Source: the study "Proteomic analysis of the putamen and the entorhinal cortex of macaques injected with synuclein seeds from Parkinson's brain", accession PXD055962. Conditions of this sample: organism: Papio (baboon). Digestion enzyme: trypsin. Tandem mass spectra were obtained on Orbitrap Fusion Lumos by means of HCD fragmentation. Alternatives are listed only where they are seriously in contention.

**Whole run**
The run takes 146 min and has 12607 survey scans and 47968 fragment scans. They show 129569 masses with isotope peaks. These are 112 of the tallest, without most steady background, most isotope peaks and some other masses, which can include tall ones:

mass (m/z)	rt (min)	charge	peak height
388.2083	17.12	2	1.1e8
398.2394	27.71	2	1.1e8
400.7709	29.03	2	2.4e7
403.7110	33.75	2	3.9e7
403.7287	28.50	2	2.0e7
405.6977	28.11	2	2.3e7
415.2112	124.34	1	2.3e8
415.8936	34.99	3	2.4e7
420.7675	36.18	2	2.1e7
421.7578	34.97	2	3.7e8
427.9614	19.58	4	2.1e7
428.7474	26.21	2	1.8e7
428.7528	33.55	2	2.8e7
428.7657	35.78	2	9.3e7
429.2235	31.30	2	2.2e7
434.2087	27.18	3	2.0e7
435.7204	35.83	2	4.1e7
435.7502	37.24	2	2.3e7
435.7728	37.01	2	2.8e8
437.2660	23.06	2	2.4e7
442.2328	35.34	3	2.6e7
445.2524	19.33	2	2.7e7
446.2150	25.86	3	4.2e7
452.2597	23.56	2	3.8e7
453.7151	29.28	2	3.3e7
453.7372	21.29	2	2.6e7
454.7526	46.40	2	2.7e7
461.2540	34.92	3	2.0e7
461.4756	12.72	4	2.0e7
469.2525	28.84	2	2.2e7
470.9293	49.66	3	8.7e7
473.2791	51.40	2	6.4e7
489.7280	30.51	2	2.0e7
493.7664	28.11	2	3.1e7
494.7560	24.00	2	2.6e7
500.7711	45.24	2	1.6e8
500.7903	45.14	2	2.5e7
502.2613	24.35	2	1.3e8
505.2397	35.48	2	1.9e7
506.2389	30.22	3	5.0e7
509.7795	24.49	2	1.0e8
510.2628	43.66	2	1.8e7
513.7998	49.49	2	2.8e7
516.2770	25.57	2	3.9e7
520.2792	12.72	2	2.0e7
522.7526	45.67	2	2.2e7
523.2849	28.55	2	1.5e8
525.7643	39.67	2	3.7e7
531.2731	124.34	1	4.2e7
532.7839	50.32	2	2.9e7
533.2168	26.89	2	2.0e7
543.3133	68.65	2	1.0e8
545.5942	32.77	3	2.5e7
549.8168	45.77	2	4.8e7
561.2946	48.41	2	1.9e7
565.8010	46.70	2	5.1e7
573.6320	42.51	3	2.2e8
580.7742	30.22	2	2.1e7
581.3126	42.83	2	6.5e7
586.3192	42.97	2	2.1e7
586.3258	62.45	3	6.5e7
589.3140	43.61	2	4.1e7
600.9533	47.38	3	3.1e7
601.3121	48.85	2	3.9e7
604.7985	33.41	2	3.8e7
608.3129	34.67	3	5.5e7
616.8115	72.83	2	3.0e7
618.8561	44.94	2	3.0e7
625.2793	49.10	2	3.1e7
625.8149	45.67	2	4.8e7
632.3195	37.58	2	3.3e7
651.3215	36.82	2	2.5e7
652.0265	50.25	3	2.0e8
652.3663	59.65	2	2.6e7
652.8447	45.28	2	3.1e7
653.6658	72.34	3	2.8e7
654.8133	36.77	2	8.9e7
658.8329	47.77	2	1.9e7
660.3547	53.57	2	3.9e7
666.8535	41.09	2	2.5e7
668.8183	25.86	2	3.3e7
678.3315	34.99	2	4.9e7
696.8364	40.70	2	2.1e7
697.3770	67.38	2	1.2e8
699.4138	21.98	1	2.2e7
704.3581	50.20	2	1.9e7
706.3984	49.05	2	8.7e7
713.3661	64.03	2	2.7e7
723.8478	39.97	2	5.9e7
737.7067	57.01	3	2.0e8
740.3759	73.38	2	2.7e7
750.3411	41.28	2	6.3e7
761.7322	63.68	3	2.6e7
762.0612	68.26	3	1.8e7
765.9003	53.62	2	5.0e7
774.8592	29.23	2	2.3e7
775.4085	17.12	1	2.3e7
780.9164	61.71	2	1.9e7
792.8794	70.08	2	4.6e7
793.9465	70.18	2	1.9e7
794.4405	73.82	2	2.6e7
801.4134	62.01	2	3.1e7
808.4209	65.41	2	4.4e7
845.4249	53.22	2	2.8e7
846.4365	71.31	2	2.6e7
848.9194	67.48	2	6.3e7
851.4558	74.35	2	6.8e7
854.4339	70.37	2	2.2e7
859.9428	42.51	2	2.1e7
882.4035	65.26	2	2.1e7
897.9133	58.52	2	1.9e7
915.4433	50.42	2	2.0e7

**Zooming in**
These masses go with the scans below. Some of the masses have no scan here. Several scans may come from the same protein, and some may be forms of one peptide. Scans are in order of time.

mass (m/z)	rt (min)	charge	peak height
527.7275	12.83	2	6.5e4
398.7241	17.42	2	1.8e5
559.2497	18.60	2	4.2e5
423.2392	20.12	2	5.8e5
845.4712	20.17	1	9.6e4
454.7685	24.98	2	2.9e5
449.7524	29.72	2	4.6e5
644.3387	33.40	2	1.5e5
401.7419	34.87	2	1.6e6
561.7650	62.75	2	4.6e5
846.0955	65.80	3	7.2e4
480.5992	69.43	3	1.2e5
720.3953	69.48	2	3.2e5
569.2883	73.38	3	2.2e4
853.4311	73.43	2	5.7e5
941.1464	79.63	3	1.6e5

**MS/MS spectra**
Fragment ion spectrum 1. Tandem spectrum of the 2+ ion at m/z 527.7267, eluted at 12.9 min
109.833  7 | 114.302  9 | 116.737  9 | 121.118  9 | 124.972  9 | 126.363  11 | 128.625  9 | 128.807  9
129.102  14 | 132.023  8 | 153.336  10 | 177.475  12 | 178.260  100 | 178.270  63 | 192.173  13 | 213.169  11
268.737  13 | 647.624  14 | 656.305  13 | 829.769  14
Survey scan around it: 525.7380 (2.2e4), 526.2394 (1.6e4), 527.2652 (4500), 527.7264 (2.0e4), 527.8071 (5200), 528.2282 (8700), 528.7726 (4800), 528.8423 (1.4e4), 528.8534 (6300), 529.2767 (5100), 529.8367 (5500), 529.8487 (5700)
Peptide call: KC(cam)DSDHHR
Probability: 0.60
Next best: something unlisted, 0.40
From: RAB44, member RAS oncogene family (RAB44, A0A096NHS9, Papio anubis), if the peptide is right
Interpreted peaks: no ion series assigned

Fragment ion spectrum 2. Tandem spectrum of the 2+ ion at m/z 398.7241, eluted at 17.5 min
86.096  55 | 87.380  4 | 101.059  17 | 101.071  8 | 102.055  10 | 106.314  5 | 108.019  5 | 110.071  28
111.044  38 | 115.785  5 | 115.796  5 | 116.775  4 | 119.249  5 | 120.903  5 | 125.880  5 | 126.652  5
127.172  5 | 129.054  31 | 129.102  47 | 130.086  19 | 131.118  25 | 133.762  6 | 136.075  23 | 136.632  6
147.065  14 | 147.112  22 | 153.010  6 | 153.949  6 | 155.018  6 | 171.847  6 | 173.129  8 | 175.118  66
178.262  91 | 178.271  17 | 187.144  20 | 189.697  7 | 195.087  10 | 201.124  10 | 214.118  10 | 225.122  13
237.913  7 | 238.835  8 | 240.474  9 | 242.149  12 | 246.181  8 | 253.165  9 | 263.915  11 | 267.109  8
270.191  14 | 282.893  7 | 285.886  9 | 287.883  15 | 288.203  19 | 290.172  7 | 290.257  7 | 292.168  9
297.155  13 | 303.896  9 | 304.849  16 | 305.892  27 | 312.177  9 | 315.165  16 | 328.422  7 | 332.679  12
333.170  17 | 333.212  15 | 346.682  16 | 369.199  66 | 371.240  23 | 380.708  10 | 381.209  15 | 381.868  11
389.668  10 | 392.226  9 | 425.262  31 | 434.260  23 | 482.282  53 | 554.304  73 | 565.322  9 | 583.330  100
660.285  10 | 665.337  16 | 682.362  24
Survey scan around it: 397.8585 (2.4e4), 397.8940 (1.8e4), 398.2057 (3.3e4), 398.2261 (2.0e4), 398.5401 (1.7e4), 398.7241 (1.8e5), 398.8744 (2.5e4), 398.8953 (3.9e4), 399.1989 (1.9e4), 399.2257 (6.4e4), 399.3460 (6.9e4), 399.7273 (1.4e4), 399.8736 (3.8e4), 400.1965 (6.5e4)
Peptide call: GGVTLGHR
Probability: 0.98
Next best: n/a
From: Sorbitol dehydrogenase (SORD, A0A2I3MAV2, Papio anubis)
Interpreted peaks:
86.096 immonium L/I
110.071 immonium H
175.118 y1
214.118 b3
292.168 y5 2+
297.155 b4-H2O
312.177 y2
315.165 b4
369.199 y3
482.282 y4
565.322 y5-H2O
583.330 y5

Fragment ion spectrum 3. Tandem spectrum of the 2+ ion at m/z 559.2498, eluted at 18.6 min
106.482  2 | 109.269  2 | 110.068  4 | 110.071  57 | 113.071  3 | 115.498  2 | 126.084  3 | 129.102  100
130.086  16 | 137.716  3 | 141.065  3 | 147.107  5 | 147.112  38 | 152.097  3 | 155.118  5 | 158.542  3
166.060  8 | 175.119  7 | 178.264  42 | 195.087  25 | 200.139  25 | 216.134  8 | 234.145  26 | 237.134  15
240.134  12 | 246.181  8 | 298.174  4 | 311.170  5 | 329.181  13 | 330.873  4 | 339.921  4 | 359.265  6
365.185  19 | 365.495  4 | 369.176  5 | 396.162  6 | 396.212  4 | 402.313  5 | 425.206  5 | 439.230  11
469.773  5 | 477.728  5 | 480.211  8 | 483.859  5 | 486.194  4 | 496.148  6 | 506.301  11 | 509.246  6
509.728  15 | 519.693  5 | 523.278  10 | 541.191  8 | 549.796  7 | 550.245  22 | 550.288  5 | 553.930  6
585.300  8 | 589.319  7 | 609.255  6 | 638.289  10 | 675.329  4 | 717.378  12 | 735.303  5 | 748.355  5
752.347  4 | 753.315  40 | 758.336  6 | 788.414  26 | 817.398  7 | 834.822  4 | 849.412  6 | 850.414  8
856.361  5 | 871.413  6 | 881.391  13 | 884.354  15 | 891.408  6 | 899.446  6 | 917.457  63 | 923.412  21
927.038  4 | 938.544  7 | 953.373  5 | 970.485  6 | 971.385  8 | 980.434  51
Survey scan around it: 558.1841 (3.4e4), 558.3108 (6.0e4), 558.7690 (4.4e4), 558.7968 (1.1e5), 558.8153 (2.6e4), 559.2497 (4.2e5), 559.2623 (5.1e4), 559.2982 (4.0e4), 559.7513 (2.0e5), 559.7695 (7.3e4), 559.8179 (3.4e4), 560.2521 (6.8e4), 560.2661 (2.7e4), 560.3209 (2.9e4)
Peptide call: HGSNIEDMSK
Probability: 0.99
Next best: n/a
From: Acetyl-CoA acetyltransferase 2 (ACAT2, A0A096N1E5, Papio anubis)
Interpreted peaks:
110.071 immonium H
129.102 y1-H2O
130.086 y1-NH3
147.112 y1
195.087 b2
216.134 y2-H2O
234.145 y2
365.185 y3
396.162 b4
480.211 y4
486.194 b9 2+
509.246 b5
550.245 prec-H2O 2+
609.255 y5
638.289 b6
735.303 b7-H2O
753.315 b7
856.361 a8
884.354 b8
923.412 y8
953.373 b9-H2O
971.385 b9
980.434 y9

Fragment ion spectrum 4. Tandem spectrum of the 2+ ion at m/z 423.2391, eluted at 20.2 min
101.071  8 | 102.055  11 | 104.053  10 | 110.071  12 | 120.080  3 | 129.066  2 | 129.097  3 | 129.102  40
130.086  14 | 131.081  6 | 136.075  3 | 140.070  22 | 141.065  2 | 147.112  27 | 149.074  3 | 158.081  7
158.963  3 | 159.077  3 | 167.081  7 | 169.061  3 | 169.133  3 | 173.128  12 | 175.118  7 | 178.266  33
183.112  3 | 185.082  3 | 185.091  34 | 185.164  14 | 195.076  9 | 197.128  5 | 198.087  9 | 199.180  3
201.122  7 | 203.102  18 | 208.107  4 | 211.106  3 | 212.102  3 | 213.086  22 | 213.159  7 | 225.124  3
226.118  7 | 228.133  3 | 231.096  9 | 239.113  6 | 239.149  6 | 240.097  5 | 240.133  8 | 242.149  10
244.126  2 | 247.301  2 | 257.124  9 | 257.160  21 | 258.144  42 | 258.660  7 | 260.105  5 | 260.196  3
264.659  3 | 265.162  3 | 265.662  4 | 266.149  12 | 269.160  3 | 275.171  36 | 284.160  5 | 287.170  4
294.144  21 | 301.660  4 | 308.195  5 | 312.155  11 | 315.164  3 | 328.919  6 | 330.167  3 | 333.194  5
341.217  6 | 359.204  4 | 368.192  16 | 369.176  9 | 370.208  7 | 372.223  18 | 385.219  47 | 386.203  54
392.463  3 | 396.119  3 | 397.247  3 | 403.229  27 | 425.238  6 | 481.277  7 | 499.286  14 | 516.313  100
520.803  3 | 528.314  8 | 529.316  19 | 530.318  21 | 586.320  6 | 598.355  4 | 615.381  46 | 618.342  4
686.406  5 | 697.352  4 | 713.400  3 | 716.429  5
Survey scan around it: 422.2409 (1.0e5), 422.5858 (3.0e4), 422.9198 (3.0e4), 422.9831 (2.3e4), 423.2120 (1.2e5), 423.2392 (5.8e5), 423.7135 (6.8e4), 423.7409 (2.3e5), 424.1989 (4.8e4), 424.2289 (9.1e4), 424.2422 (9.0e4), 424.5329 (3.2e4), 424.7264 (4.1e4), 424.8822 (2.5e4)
Peptide call: ETVLQQK
Probability: 0.99
Next best: n/a
From: Neuronal pentraxin 1 (NPTX1, A0A8I5R531, Papio anubis)
Interpreted peaks:
101.071 immonium Q
102.055 a1
129.102 y1-H2O
130.086 y1-NH3
147.112 y1
173.128 int(TV-CO)
183.112 int(TV-H2O)
185.164 int(VL-CO)
201.122 int(TV)
203.102 a2
213.086 b2-H2O
213.159 int(VL)
231.096 b2
242.149 int(LQ)
257.124 int(QQ)
257.160 y2-H2O
258.144 y2-NH3
258.660 y4 2+
275.171 y2
308.195 y5 2+
312.155 b3-H2O
330.167 b3
341.217 int(VLQ)
370.208 int(LQQ)
385.219 y3-H2O
386.203 y3-NH3
403.229 y3
425.238 b4-H2O
499.286 y4-NH3
516.313 y4
598.355 y5-NH3
615.381 y5
716.429 y6

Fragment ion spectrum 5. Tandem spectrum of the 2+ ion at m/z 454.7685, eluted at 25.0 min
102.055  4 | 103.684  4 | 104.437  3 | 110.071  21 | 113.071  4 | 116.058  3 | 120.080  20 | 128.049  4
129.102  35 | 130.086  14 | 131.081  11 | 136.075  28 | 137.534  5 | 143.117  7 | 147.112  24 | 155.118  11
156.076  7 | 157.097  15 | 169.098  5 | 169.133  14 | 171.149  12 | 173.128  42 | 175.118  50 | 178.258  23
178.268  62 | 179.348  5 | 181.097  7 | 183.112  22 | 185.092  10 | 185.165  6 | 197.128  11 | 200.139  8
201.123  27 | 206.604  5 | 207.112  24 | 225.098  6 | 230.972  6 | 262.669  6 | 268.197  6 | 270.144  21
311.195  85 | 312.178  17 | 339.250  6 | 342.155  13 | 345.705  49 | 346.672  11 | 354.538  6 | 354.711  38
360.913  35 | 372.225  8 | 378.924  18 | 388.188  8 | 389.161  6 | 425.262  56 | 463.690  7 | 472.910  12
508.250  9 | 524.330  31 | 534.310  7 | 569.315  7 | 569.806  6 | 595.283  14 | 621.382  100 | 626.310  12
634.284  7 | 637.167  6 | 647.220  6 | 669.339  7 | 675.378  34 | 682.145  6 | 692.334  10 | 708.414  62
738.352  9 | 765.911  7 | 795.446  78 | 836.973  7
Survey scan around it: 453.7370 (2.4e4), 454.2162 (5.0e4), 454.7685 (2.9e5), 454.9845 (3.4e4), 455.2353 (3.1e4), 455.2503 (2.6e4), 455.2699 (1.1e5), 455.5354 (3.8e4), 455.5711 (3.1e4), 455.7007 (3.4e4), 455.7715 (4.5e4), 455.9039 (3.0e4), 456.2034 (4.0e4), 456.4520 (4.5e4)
Peptide call: LSSPVLHR
Probability: 0.99
Next best: n/a
From: Drebrin (DBN1, A0A096N9V5, Papio anubis)
Interpreted peaks:
110.071 immonium H
157.097 int(SP-CO)
169.133 int(PV-CO)
173.128 a2
175.118 y1
183.112 b2-H2O
185.092 int(SP)
197.128 int(PV)
201.123 b2
262.669 y4 2+
270.144 b3-H2O
311.195 y5 2+
312.178 y2
345.705 y6-H2O 2+
354.711 y6 2+
425.262 y3
524.330 y4
621.382 y5
708.414 y6
795.446 y7

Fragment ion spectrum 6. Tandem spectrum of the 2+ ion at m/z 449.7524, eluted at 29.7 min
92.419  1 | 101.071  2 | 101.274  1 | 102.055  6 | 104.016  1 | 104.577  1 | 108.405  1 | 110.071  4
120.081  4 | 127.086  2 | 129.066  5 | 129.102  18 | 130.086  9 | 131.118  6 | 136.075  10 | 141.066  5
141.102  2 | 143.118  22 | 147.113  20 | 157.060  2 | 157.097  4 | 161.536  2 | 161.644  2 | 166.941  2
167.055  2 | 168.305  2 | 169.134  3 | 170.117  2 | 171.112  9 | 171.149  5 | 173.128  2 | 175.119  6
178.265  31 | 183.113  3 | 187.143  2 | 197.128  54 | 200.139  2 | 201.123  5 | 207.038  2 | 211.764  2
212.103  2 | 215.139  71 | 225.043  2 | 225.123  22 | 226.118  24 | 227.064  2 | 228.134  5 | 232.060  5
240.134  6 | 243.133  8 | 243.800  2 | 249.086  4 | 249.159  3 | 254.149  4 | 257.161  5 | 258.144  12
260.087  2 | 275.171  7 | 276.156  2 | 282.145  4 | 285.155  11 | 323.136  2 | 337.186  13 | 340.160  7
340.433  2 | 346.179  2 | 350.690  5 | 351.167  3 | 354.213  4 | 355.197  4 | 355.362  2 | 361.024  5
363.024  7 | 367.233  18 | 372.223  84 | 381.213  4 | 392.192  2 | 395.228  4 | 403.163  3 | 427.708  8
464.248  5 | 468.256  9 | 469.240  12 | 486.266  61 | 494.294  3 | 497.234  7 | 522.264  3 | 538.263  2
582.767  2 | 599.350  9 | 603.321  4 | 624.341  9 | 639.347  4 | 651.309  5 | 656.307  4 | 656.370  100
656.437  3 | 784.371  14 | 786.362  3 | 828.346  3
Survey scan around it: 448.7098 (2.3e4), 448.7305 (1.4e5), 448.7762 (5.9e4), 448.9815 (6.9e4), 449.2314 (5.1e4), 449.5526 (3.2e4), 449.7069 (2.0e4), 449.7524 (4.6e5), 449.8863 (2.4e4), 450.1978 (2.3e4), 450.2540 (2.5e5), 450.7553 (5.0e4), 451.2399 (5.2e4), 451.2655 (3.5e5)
Peptide call: ELGLNPQK
Probability: 0.99
Next best: n/a
From: Acetyl-CoA acetyltransferase 2 (ACAT2, A0A096N1E5, Papio anubis)
Interpreted peaks:
101.071 immonium Q
102.055 a1
129.102 y1-H2O
130.086 y1-NH3
143.118 int(LG-CO)
147.113 y1
171.112 int(LG)
200.139 int(LN-CO)
212.103 int(NP)
215.139 a2
225.123 b2-H2O
226.118 int(PQ)
228.134 int(LN)
243.133 b2
257.161 y2-H2O
258.144 y2-NH3
275.171 y2
282.145 b3-H2O
285.155 int(GLN)
340.160 int(NPQ)
354.213 y3-H2O
355.197 y3-NH3
372.223 y3
395.228 b4-H2O
468.256 y4-H2O
469.240 y4-NH3
486.266 y4
599.350 y5
639.347 y6-NH3
656.370 y6

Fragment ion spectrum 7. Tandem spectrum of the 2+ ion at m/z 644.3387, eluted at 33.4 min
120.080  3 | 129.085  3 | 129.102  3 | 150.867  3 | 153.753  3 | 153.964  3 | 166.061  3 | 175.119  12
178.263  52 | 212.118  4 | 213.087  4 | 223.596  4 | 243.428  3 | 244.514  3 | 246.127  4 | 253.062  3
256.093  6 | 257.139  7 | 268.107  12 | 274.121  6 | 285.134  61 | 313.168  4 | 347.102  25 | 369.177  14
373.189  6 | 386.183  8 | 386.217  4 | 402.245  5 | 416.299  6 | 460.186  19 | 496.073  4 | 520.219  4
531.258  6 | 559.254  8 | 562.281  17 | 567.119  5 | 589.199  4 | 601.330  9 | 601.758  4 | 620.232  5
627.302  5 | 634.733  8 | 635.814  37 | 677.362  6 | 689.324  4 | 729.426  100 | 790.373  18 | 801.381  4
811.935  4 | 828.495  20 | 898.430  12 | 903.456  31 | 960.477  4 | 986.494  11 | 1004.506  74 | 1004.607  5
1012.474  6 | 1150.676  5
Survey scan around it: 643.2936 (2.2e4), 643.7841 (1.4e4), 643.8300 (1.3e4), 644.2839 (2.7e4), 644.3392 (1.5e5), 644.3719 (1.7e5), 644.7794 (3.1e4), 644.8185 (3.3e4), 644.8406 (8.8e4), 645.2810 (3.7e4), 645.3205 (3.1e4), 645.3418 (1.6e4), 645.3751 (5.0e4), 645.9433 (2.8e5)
Peptide call: ADC(cam)LVPSEIRK
Probability: 0.90
Next best: n/a
From: Septin (A0A2I3ND30, Papio anubis)
Interpreted peaks:
129.102 y1-H2O
347.102 b3
373.189 int(C(cam)LV)
416.299 y3
460.186 b4
531.258 a5
559.254 b5
562.281 b10-H2O 2+
729.426 y6
828.495 y7

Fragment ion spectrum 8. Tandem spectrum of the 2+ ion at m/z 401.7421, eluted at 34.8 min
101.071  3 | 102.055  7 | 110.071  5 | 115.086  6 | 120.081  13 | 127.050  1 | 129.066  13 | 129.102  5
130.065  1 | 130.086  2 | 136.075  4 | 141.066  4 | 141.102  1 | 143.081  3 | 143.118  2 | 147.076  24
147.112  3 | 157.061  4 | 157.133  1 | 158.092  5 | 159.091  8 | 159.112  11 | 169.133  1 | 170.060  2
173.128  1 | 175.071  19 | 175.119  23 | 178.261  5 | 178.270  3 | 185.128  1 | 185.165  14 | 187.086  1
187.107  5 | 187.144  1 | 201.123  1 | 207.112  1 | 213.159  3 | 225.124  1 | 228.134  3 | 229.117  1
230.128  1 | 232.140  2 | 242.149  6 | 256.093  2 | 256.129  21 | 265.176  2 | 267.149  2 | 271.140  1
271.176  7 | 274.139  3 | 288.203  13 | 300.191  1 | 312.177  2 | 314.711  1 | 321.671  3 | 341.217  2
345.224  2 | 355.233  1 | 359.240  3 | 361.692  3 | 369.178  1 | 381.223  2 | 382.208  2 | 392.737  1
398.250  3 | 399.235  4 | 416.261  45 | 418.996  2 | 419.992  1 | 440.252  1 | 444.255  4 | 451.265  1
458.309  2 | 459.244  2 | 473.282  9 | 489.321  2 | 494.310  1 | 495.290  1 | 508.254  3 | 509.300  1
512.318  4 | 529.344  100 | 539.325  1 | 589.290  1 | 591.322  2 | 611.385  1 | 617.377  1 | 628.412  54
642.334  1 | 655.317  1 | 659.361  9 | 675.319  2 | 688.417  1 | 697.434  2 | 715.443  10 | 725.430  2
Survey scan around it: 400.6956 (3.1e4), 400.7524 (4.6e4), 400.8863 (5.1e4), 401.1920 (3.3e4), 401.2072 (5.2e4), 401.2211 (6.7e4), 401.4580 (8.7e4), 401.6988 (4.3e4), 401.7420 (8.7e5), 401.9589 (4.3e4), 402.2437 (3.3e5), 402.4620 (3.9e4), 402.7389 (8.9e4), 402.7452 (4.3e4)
Peptide call: SSVLQLR
Probability: 0.99
Next best: n/a
From: Neuronal pentraxin 1 (NPTX1, A0A8I5R531, Papio anubis)
Interpreted peaks:
101.071 immonium Q
147.076 a2
157.061 b2-H2O
158.092 y1-NH3
159.112 int(SV-CO)
175.071 b2
175.119 y1
185.165 int(VL-CO)
187.107 int(SV)
213.159 int(VL)
242.149 int(LQ)
256.129 b3-H2O
265.176 y4 2+
271.176 y2-NH3
274.139 b3
288.203 y2
300.191 int(SVL)
314.711 y5 2+
341.217 int(VLQ)
355.233 int(LQL)
392.737 prec-H2O 2+
398.250 y3-H2O
399.235 y3-NH3
416.261 y3
512.318 y4-NH3
529.344 y4
611.385 y5-NH3
628.412 y5
697.434 y6-H2O
715.443 y6

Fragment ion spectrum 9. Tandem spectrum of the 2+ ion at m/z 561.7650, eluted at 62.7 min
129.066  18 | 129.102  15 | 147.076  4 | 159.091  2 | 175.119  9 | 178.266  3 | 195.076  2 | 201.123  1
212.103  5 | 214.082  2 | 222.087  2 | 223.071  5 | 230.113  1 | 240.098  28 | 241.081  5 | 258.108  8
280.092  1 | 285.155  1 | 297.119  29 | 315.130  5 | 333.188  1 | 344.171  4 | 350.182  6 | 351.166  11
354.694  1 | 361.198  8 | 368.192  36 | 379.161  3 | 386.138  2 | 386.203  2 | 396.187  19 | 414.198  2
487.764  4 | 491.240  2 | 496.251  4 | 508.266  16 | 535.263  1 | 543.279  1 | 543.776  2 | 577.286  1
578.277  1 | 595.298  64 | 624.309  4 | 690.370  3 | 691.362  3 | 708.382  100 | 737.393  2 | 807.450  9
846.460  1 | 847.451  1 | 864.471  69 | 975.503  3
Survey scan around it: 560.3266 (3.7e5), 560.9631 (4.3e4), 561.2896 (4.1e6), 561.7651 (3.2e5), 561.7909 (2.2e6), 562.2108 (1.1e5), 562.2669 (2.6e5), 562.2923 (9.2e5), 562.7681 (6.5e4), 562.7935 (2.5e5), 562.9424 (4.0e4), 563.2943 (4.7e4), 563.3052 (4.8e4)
Peptide call: C(pyrocam)EILQYSAR
Probability: 0.40
Next best: something unlisted, 0.60
From: NADH dehydrogenase [ubiquinone] 1 alpha subcomplex subunit 10, mitochondrial (NDUFA10, A0A096NPA4, Papio anubis), if the peptide is right
Interpreted peaks:
175.119 y1
333.188 y3
386.138 b3
496.251 y4
624.309 y5
737.393 y6

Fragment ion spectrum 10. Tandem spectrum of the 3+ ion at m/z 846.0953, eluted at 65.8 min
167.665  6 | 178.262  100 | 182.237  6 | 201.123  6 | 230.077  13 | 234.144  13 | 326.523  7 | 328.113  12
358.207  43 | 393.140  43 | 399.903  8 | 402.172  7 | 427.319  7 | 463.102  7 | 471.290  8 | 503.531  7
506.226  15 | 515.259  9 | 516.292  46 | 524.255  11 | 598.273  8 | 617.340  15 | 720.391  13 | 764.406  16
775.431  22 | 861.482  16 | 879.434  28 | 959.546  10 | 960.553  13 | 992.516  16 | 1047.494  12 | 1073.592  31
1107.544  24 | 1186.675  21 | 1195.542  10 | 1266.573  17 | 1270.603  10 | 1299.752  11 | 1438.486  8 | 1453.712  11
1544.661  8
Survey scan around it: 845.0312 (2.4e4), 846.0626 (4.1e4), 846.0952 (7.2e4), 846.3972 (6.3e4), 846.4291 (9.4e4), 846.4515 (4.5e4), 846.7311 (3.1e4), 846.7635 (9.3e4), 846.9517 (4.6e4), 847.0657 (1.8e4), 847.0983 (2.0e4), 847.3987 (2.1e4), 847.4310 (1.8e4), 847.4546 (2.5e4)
Peptide call: YDKLTVPDDIAANC(cam)VYLNIPNK
Probability: 0.90
Next best: n/a
From: Uncharacterized protein (A0A2I3LYP1, Papio anubis)
Interpreted peaks:
358.207 y3
471.290 y4
524.255 b9 2+
720.391 b6
861.482 y7
960.553 y8
1047.494 b9
Apparently also in the isolation window: ITYHPDGPEGQAYDIDFTPPFR [z=3] - b4 515.259, y4 516.292, y5 617.340, y6 764.406, y7 879.434, y8 992.516, y9 1107.544, b11 1195.542, b12 1266.573, y10 1270.603, b14 1544.661

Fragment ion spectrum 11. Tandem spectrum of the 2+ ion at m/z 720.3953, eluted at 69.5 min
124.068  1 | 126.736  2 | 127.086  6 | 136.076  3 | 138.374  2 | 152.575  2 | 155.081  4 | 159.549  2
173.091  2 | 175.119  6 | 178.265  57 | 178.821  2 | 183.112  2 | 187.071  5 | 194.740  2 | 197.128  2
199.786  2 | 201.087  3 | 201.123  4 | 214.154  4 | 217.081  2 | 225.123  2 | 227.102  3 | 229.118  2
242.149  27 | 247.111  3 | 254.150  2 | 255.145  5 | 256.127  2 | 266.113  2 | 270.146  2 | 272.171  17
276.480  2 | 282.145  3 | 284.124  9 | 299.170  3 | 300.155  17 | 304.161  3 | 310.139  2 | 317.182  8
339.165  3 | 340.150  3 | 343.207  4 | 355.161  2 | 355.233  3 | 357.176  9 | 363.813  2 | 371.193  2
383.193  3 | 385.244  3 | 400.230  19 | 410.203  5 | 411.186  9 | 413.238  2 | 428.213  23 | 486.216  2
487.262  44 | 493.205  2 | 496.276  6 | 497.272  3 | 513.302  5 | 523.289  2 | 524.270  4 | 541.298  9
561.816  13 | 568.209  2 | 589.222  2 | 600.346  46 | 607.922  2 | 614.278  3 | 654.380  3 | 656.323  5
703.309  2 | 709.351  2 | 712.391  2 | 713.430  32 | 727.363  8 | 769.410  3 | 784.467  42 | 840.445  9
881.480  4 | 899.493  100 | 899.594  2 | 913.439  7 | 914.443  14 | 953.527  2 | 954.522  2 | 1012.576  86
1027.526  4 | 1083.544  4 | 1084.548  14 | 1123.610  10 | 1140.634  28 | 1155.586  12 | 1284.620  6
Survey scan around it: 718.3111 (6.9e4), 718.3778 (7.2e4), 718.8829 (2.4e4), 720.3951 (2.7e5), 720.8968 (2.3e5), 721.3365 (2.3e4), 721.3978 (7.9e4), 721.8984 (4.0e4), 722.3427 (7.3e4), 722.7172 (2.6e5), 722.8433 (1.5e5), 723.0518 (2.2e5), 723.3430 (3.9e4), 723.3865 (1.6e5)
Peptide call: ADIQLDALLSGAPR
Probability: 0.99
Next best: n/a
From: Basigin (BSG, A0A2I3LHK2, Papio anubis)
Interpreted peaks:
175.119 y1
183.112 int(LS-H2O)
187.071 b2
201.123 int(LS)
214.154 int(IQ-CO)
229.118 int(DI)
242.149 int(IQ)
255.145 y2-NH3
272.171 y2
282.145 b3-H2O
300.155 b3
343.207 y3
355.233 int(IQL)
357.176 int(DIQ)
385.244 int(ALLS)
400.230 y4
410.203 b4-H2O
411.186 b4-NH3
413.238 int(LDAL)
428.213 b4
487.262 y5
513.302 a5
523.289 b5-H2O
524.270 b5-NH3
541.298 b5
561.816 y11-H2O 2+
600.346 y6
656.323 b6
709.351 b7-H2O
713.430 y7
727.363 b7
784.467 y8
840.445 b8
881.480 y9-H2O
899.493 y9
953.527 b9
954.522 b9 13C
1012.576 y10
1123.610 y11-NH3
1140.634 y11

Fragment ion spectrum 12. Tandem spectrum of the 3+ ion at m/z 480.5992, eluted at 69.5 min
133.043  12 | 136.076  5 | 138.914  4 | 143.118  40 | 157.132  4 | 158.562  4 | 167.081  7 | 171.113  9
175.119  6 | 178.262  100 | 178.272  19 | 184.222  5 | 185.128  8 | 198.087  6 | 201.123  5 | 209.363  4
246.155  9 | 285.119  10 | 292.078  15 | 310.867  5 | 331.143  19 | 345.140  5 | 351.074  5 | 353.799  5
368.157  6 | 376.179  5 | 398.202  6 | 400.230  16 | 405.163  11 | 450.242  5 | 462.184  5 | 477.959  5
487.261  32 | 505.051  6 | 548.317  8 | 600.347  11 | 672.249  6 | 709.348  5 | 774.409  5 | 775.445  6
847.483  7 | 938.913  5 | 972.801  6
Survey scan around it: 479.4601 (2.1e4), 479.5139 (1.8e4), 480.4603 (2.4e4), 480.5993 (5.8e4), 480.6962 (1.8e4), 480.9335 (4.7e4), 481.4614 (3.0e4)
Same neutral mass as scan 11, at another charge and at about the same time. Shared peaks include that scan's y1, y4, y5 and y6.
Peptide call: ADIQLDALLSGAPR
Probability: 0.90
Next best: n/a
From: Basigin (BSG, A0A2I3LHK2, Papio anubis)
Interpreted peaks:
175.119 y1
400.230 y4
487.261 y5
600.347 y6
709.348 b7-H2O

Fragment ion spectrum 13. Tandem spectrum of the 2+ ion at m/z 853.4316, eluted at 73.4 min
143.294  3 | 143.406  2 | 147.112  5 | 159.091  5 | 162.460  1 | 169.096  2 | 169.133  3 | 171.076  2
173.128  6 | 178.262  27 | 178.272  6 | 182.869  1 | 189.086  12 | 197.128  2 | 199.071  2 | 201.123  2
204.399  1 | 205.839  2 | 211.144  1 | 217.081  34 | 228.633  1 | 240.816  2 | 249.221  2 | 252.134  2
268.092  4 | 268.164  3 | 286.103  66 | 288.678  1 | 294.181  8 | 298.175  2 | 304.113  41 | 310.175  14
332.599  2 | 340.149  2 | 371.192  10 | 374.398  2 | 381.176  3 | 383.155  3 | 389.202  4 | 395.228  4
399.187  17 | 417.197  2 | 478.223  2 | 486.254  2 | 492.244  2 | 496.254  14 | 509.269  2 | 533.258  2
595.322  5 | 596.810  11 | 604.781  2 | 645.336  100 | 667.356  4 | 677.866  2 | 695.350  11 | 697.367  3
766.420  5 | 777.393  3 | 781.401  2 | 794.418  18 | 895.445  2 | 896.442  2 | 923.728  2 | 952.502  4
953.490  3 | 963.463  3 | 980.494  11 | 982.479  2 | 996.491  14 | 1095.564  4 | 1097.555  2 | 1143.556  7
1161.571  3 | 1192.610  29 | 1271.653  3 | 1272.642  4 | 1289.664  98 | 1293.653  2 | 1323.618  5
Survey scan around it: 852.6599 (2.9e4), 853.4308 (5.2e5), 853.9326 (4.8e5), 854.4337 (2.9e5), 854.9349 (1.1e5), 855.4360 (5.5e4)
Peptide call: SESLPPVTNWVWYK
Probability: 0.99
Next best: n/a
From: Basigin (BSG, A0A2I3LHK2, Papio anubis)
Interpreted peaks:
147.112 y1
159.091 immonium W
169.133 int(PV-CO)
173.128 int(SL-CO)
189.086 a2
197.128 int(PV)
199.071 b2-H2O
201.123 int(SL)
211.144 int(LP)
217.081 b2
286.103 b3-H2O
294.181 int(PPV)
298.175 int(SLP)
304.113 b3
310.175 y2
389.202 a4
395.228 int(SLPP)
399.187 b4-H2O
417.197 b4
496.254 y3
509.269 int(PPVTN)
595.322 y4
596.810 y9 2+
645.336 y10 2+
695.350 int(PPVTNW)
697.367 int(PVTNWV)
781.401 y5
895.445 y6
996.491 y7
1095.564 y8
1192.610 y9
1271.653 y10-H2O
1272.642 y10-NH3
1289.664 y10

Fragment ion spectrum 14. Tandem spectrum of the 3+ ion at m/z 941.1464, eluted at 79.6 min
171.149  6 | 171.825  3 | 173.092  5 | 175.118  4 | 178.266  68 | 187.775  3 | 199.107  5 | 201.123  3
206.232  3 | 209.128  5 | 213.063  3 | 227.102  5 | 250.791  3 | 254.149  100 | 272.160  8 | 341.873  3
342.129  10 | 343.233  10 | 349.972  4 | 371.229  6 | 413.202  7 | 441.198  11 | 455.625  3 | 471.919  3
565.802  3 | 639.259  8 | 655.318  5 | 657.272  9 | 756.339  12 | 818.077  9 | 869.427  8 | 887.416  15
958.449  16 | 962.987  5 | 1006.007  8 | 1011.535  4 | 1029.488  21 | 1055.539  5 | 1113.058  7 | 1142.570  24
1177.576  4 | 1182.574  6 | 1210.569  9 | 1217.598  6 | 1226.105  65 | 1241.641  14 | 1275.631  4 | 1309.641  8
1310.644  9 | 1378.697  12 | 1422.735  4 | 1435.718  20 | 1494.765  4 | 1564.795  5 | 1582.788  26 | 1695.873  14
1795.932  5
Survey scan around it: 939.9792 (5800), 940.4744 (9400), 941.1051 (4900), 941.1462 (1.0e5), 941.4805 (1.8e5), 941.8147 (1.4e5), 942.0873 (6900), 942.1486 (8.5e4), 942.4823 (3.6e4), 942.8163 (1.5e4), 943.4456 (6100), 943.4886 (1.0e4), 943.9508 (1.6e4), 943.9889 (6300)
Peptide call: ATVVPEDVSEVIFGHVLAAGC(cam)GQNPVR
Probability: 0.99
Next best: n/a
From: Acetyl-CoA acetyltransferase 2 (ACAT2, A0A096N1E5, Papio anubis)
Interpreted peaks:
173.092 b2
175.118 y1
199.107 int(PE-CO)
201.123 int(TV)
227.102 int(PE)
254.149 b3-H2O
272.160 b3
342.129 int(PED)
343.233 a4
371.229 b4
441.198 int(VPED)
657.272 int(PEDVSE)
887.416 y8
958.449 y9
1006.007 y19 2+
1029.488 y10
1055.539 y20 2+
1113.058 y21 2+
1142.570 y11
1177.576 y22 2+
1217.598 b24-NH3 2+
1226.105 b24 2+
1241.641 y12
1275.631 y24 2+
1378.697 y13
1435.718 y14
1582.788 y15
1695.873 y16

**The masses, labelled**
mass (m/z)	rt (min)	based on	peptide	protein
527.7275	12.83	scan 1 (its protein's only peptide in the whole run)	KC(cam)DSDHHR (uncertain)	RAB44, if the peptide is right (rests on one peptide)
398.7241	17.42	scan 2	GGVTLGHR	SORD
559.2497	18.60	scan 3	HGSNIEDMSK	ACAT2
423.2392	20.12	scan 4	ETVLQQK	NPTX1
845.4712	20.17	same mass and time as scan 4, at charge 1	ETVLQQK	NPTX1
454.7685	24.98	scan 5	LSSPVLHR	DBN1
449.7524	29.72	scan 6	ELGLNPQK	ACAT2
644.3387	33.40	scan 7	ADC(cam)LVPSEIRK	Septin (A0A2I3ND30)
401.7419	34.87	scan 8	SSVLQLR	NPTX1
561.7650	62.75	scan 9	C(pyrocam)EILQYSAR (only a guess)	NDUFA10, if the peptide is right
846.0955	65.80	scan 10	YDKLTVPDDIAANC(cam)VYLNIPNK	Uncharacterized protein (A0A2I3LYP1)
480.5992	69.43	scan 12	ADIQLDALLSGAPR	BSG
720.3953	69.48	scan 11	ADIQLDALLSGAPR	BSG
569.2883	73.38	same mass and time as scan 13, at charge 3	SESLPPVTNWVWYK	BSG
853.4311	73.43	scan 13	SESLPPVTNWVWYK	BSG
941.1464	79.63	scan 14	ATVVPEDVSEVIFGHVLAAGC(cam)GQNPVR	ACAT2

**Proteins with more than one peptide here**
- Scans 3, 6 and 14: 3 peptides of Acetyl-CoA acetyltransferase 2 (ACAT2, A0A096N1E5, Papio anubis). These scans cover residues 45-71, 224-233 and 334-341 of its 397 residues.
- Scans 4 and 8: 2 peptides of Neuronal pentraxin 1 (NPTX1, A0A8I5R531, Papio anubis). These scans cover residues 56-69 of its 432 residues.
- Scans 11, 12 and 13: 2 peptides of Basigin (BSG, A0A2I3LHK2, Papio anubis). These scans cover residues 266-279 and 301-314 of its 442 residues.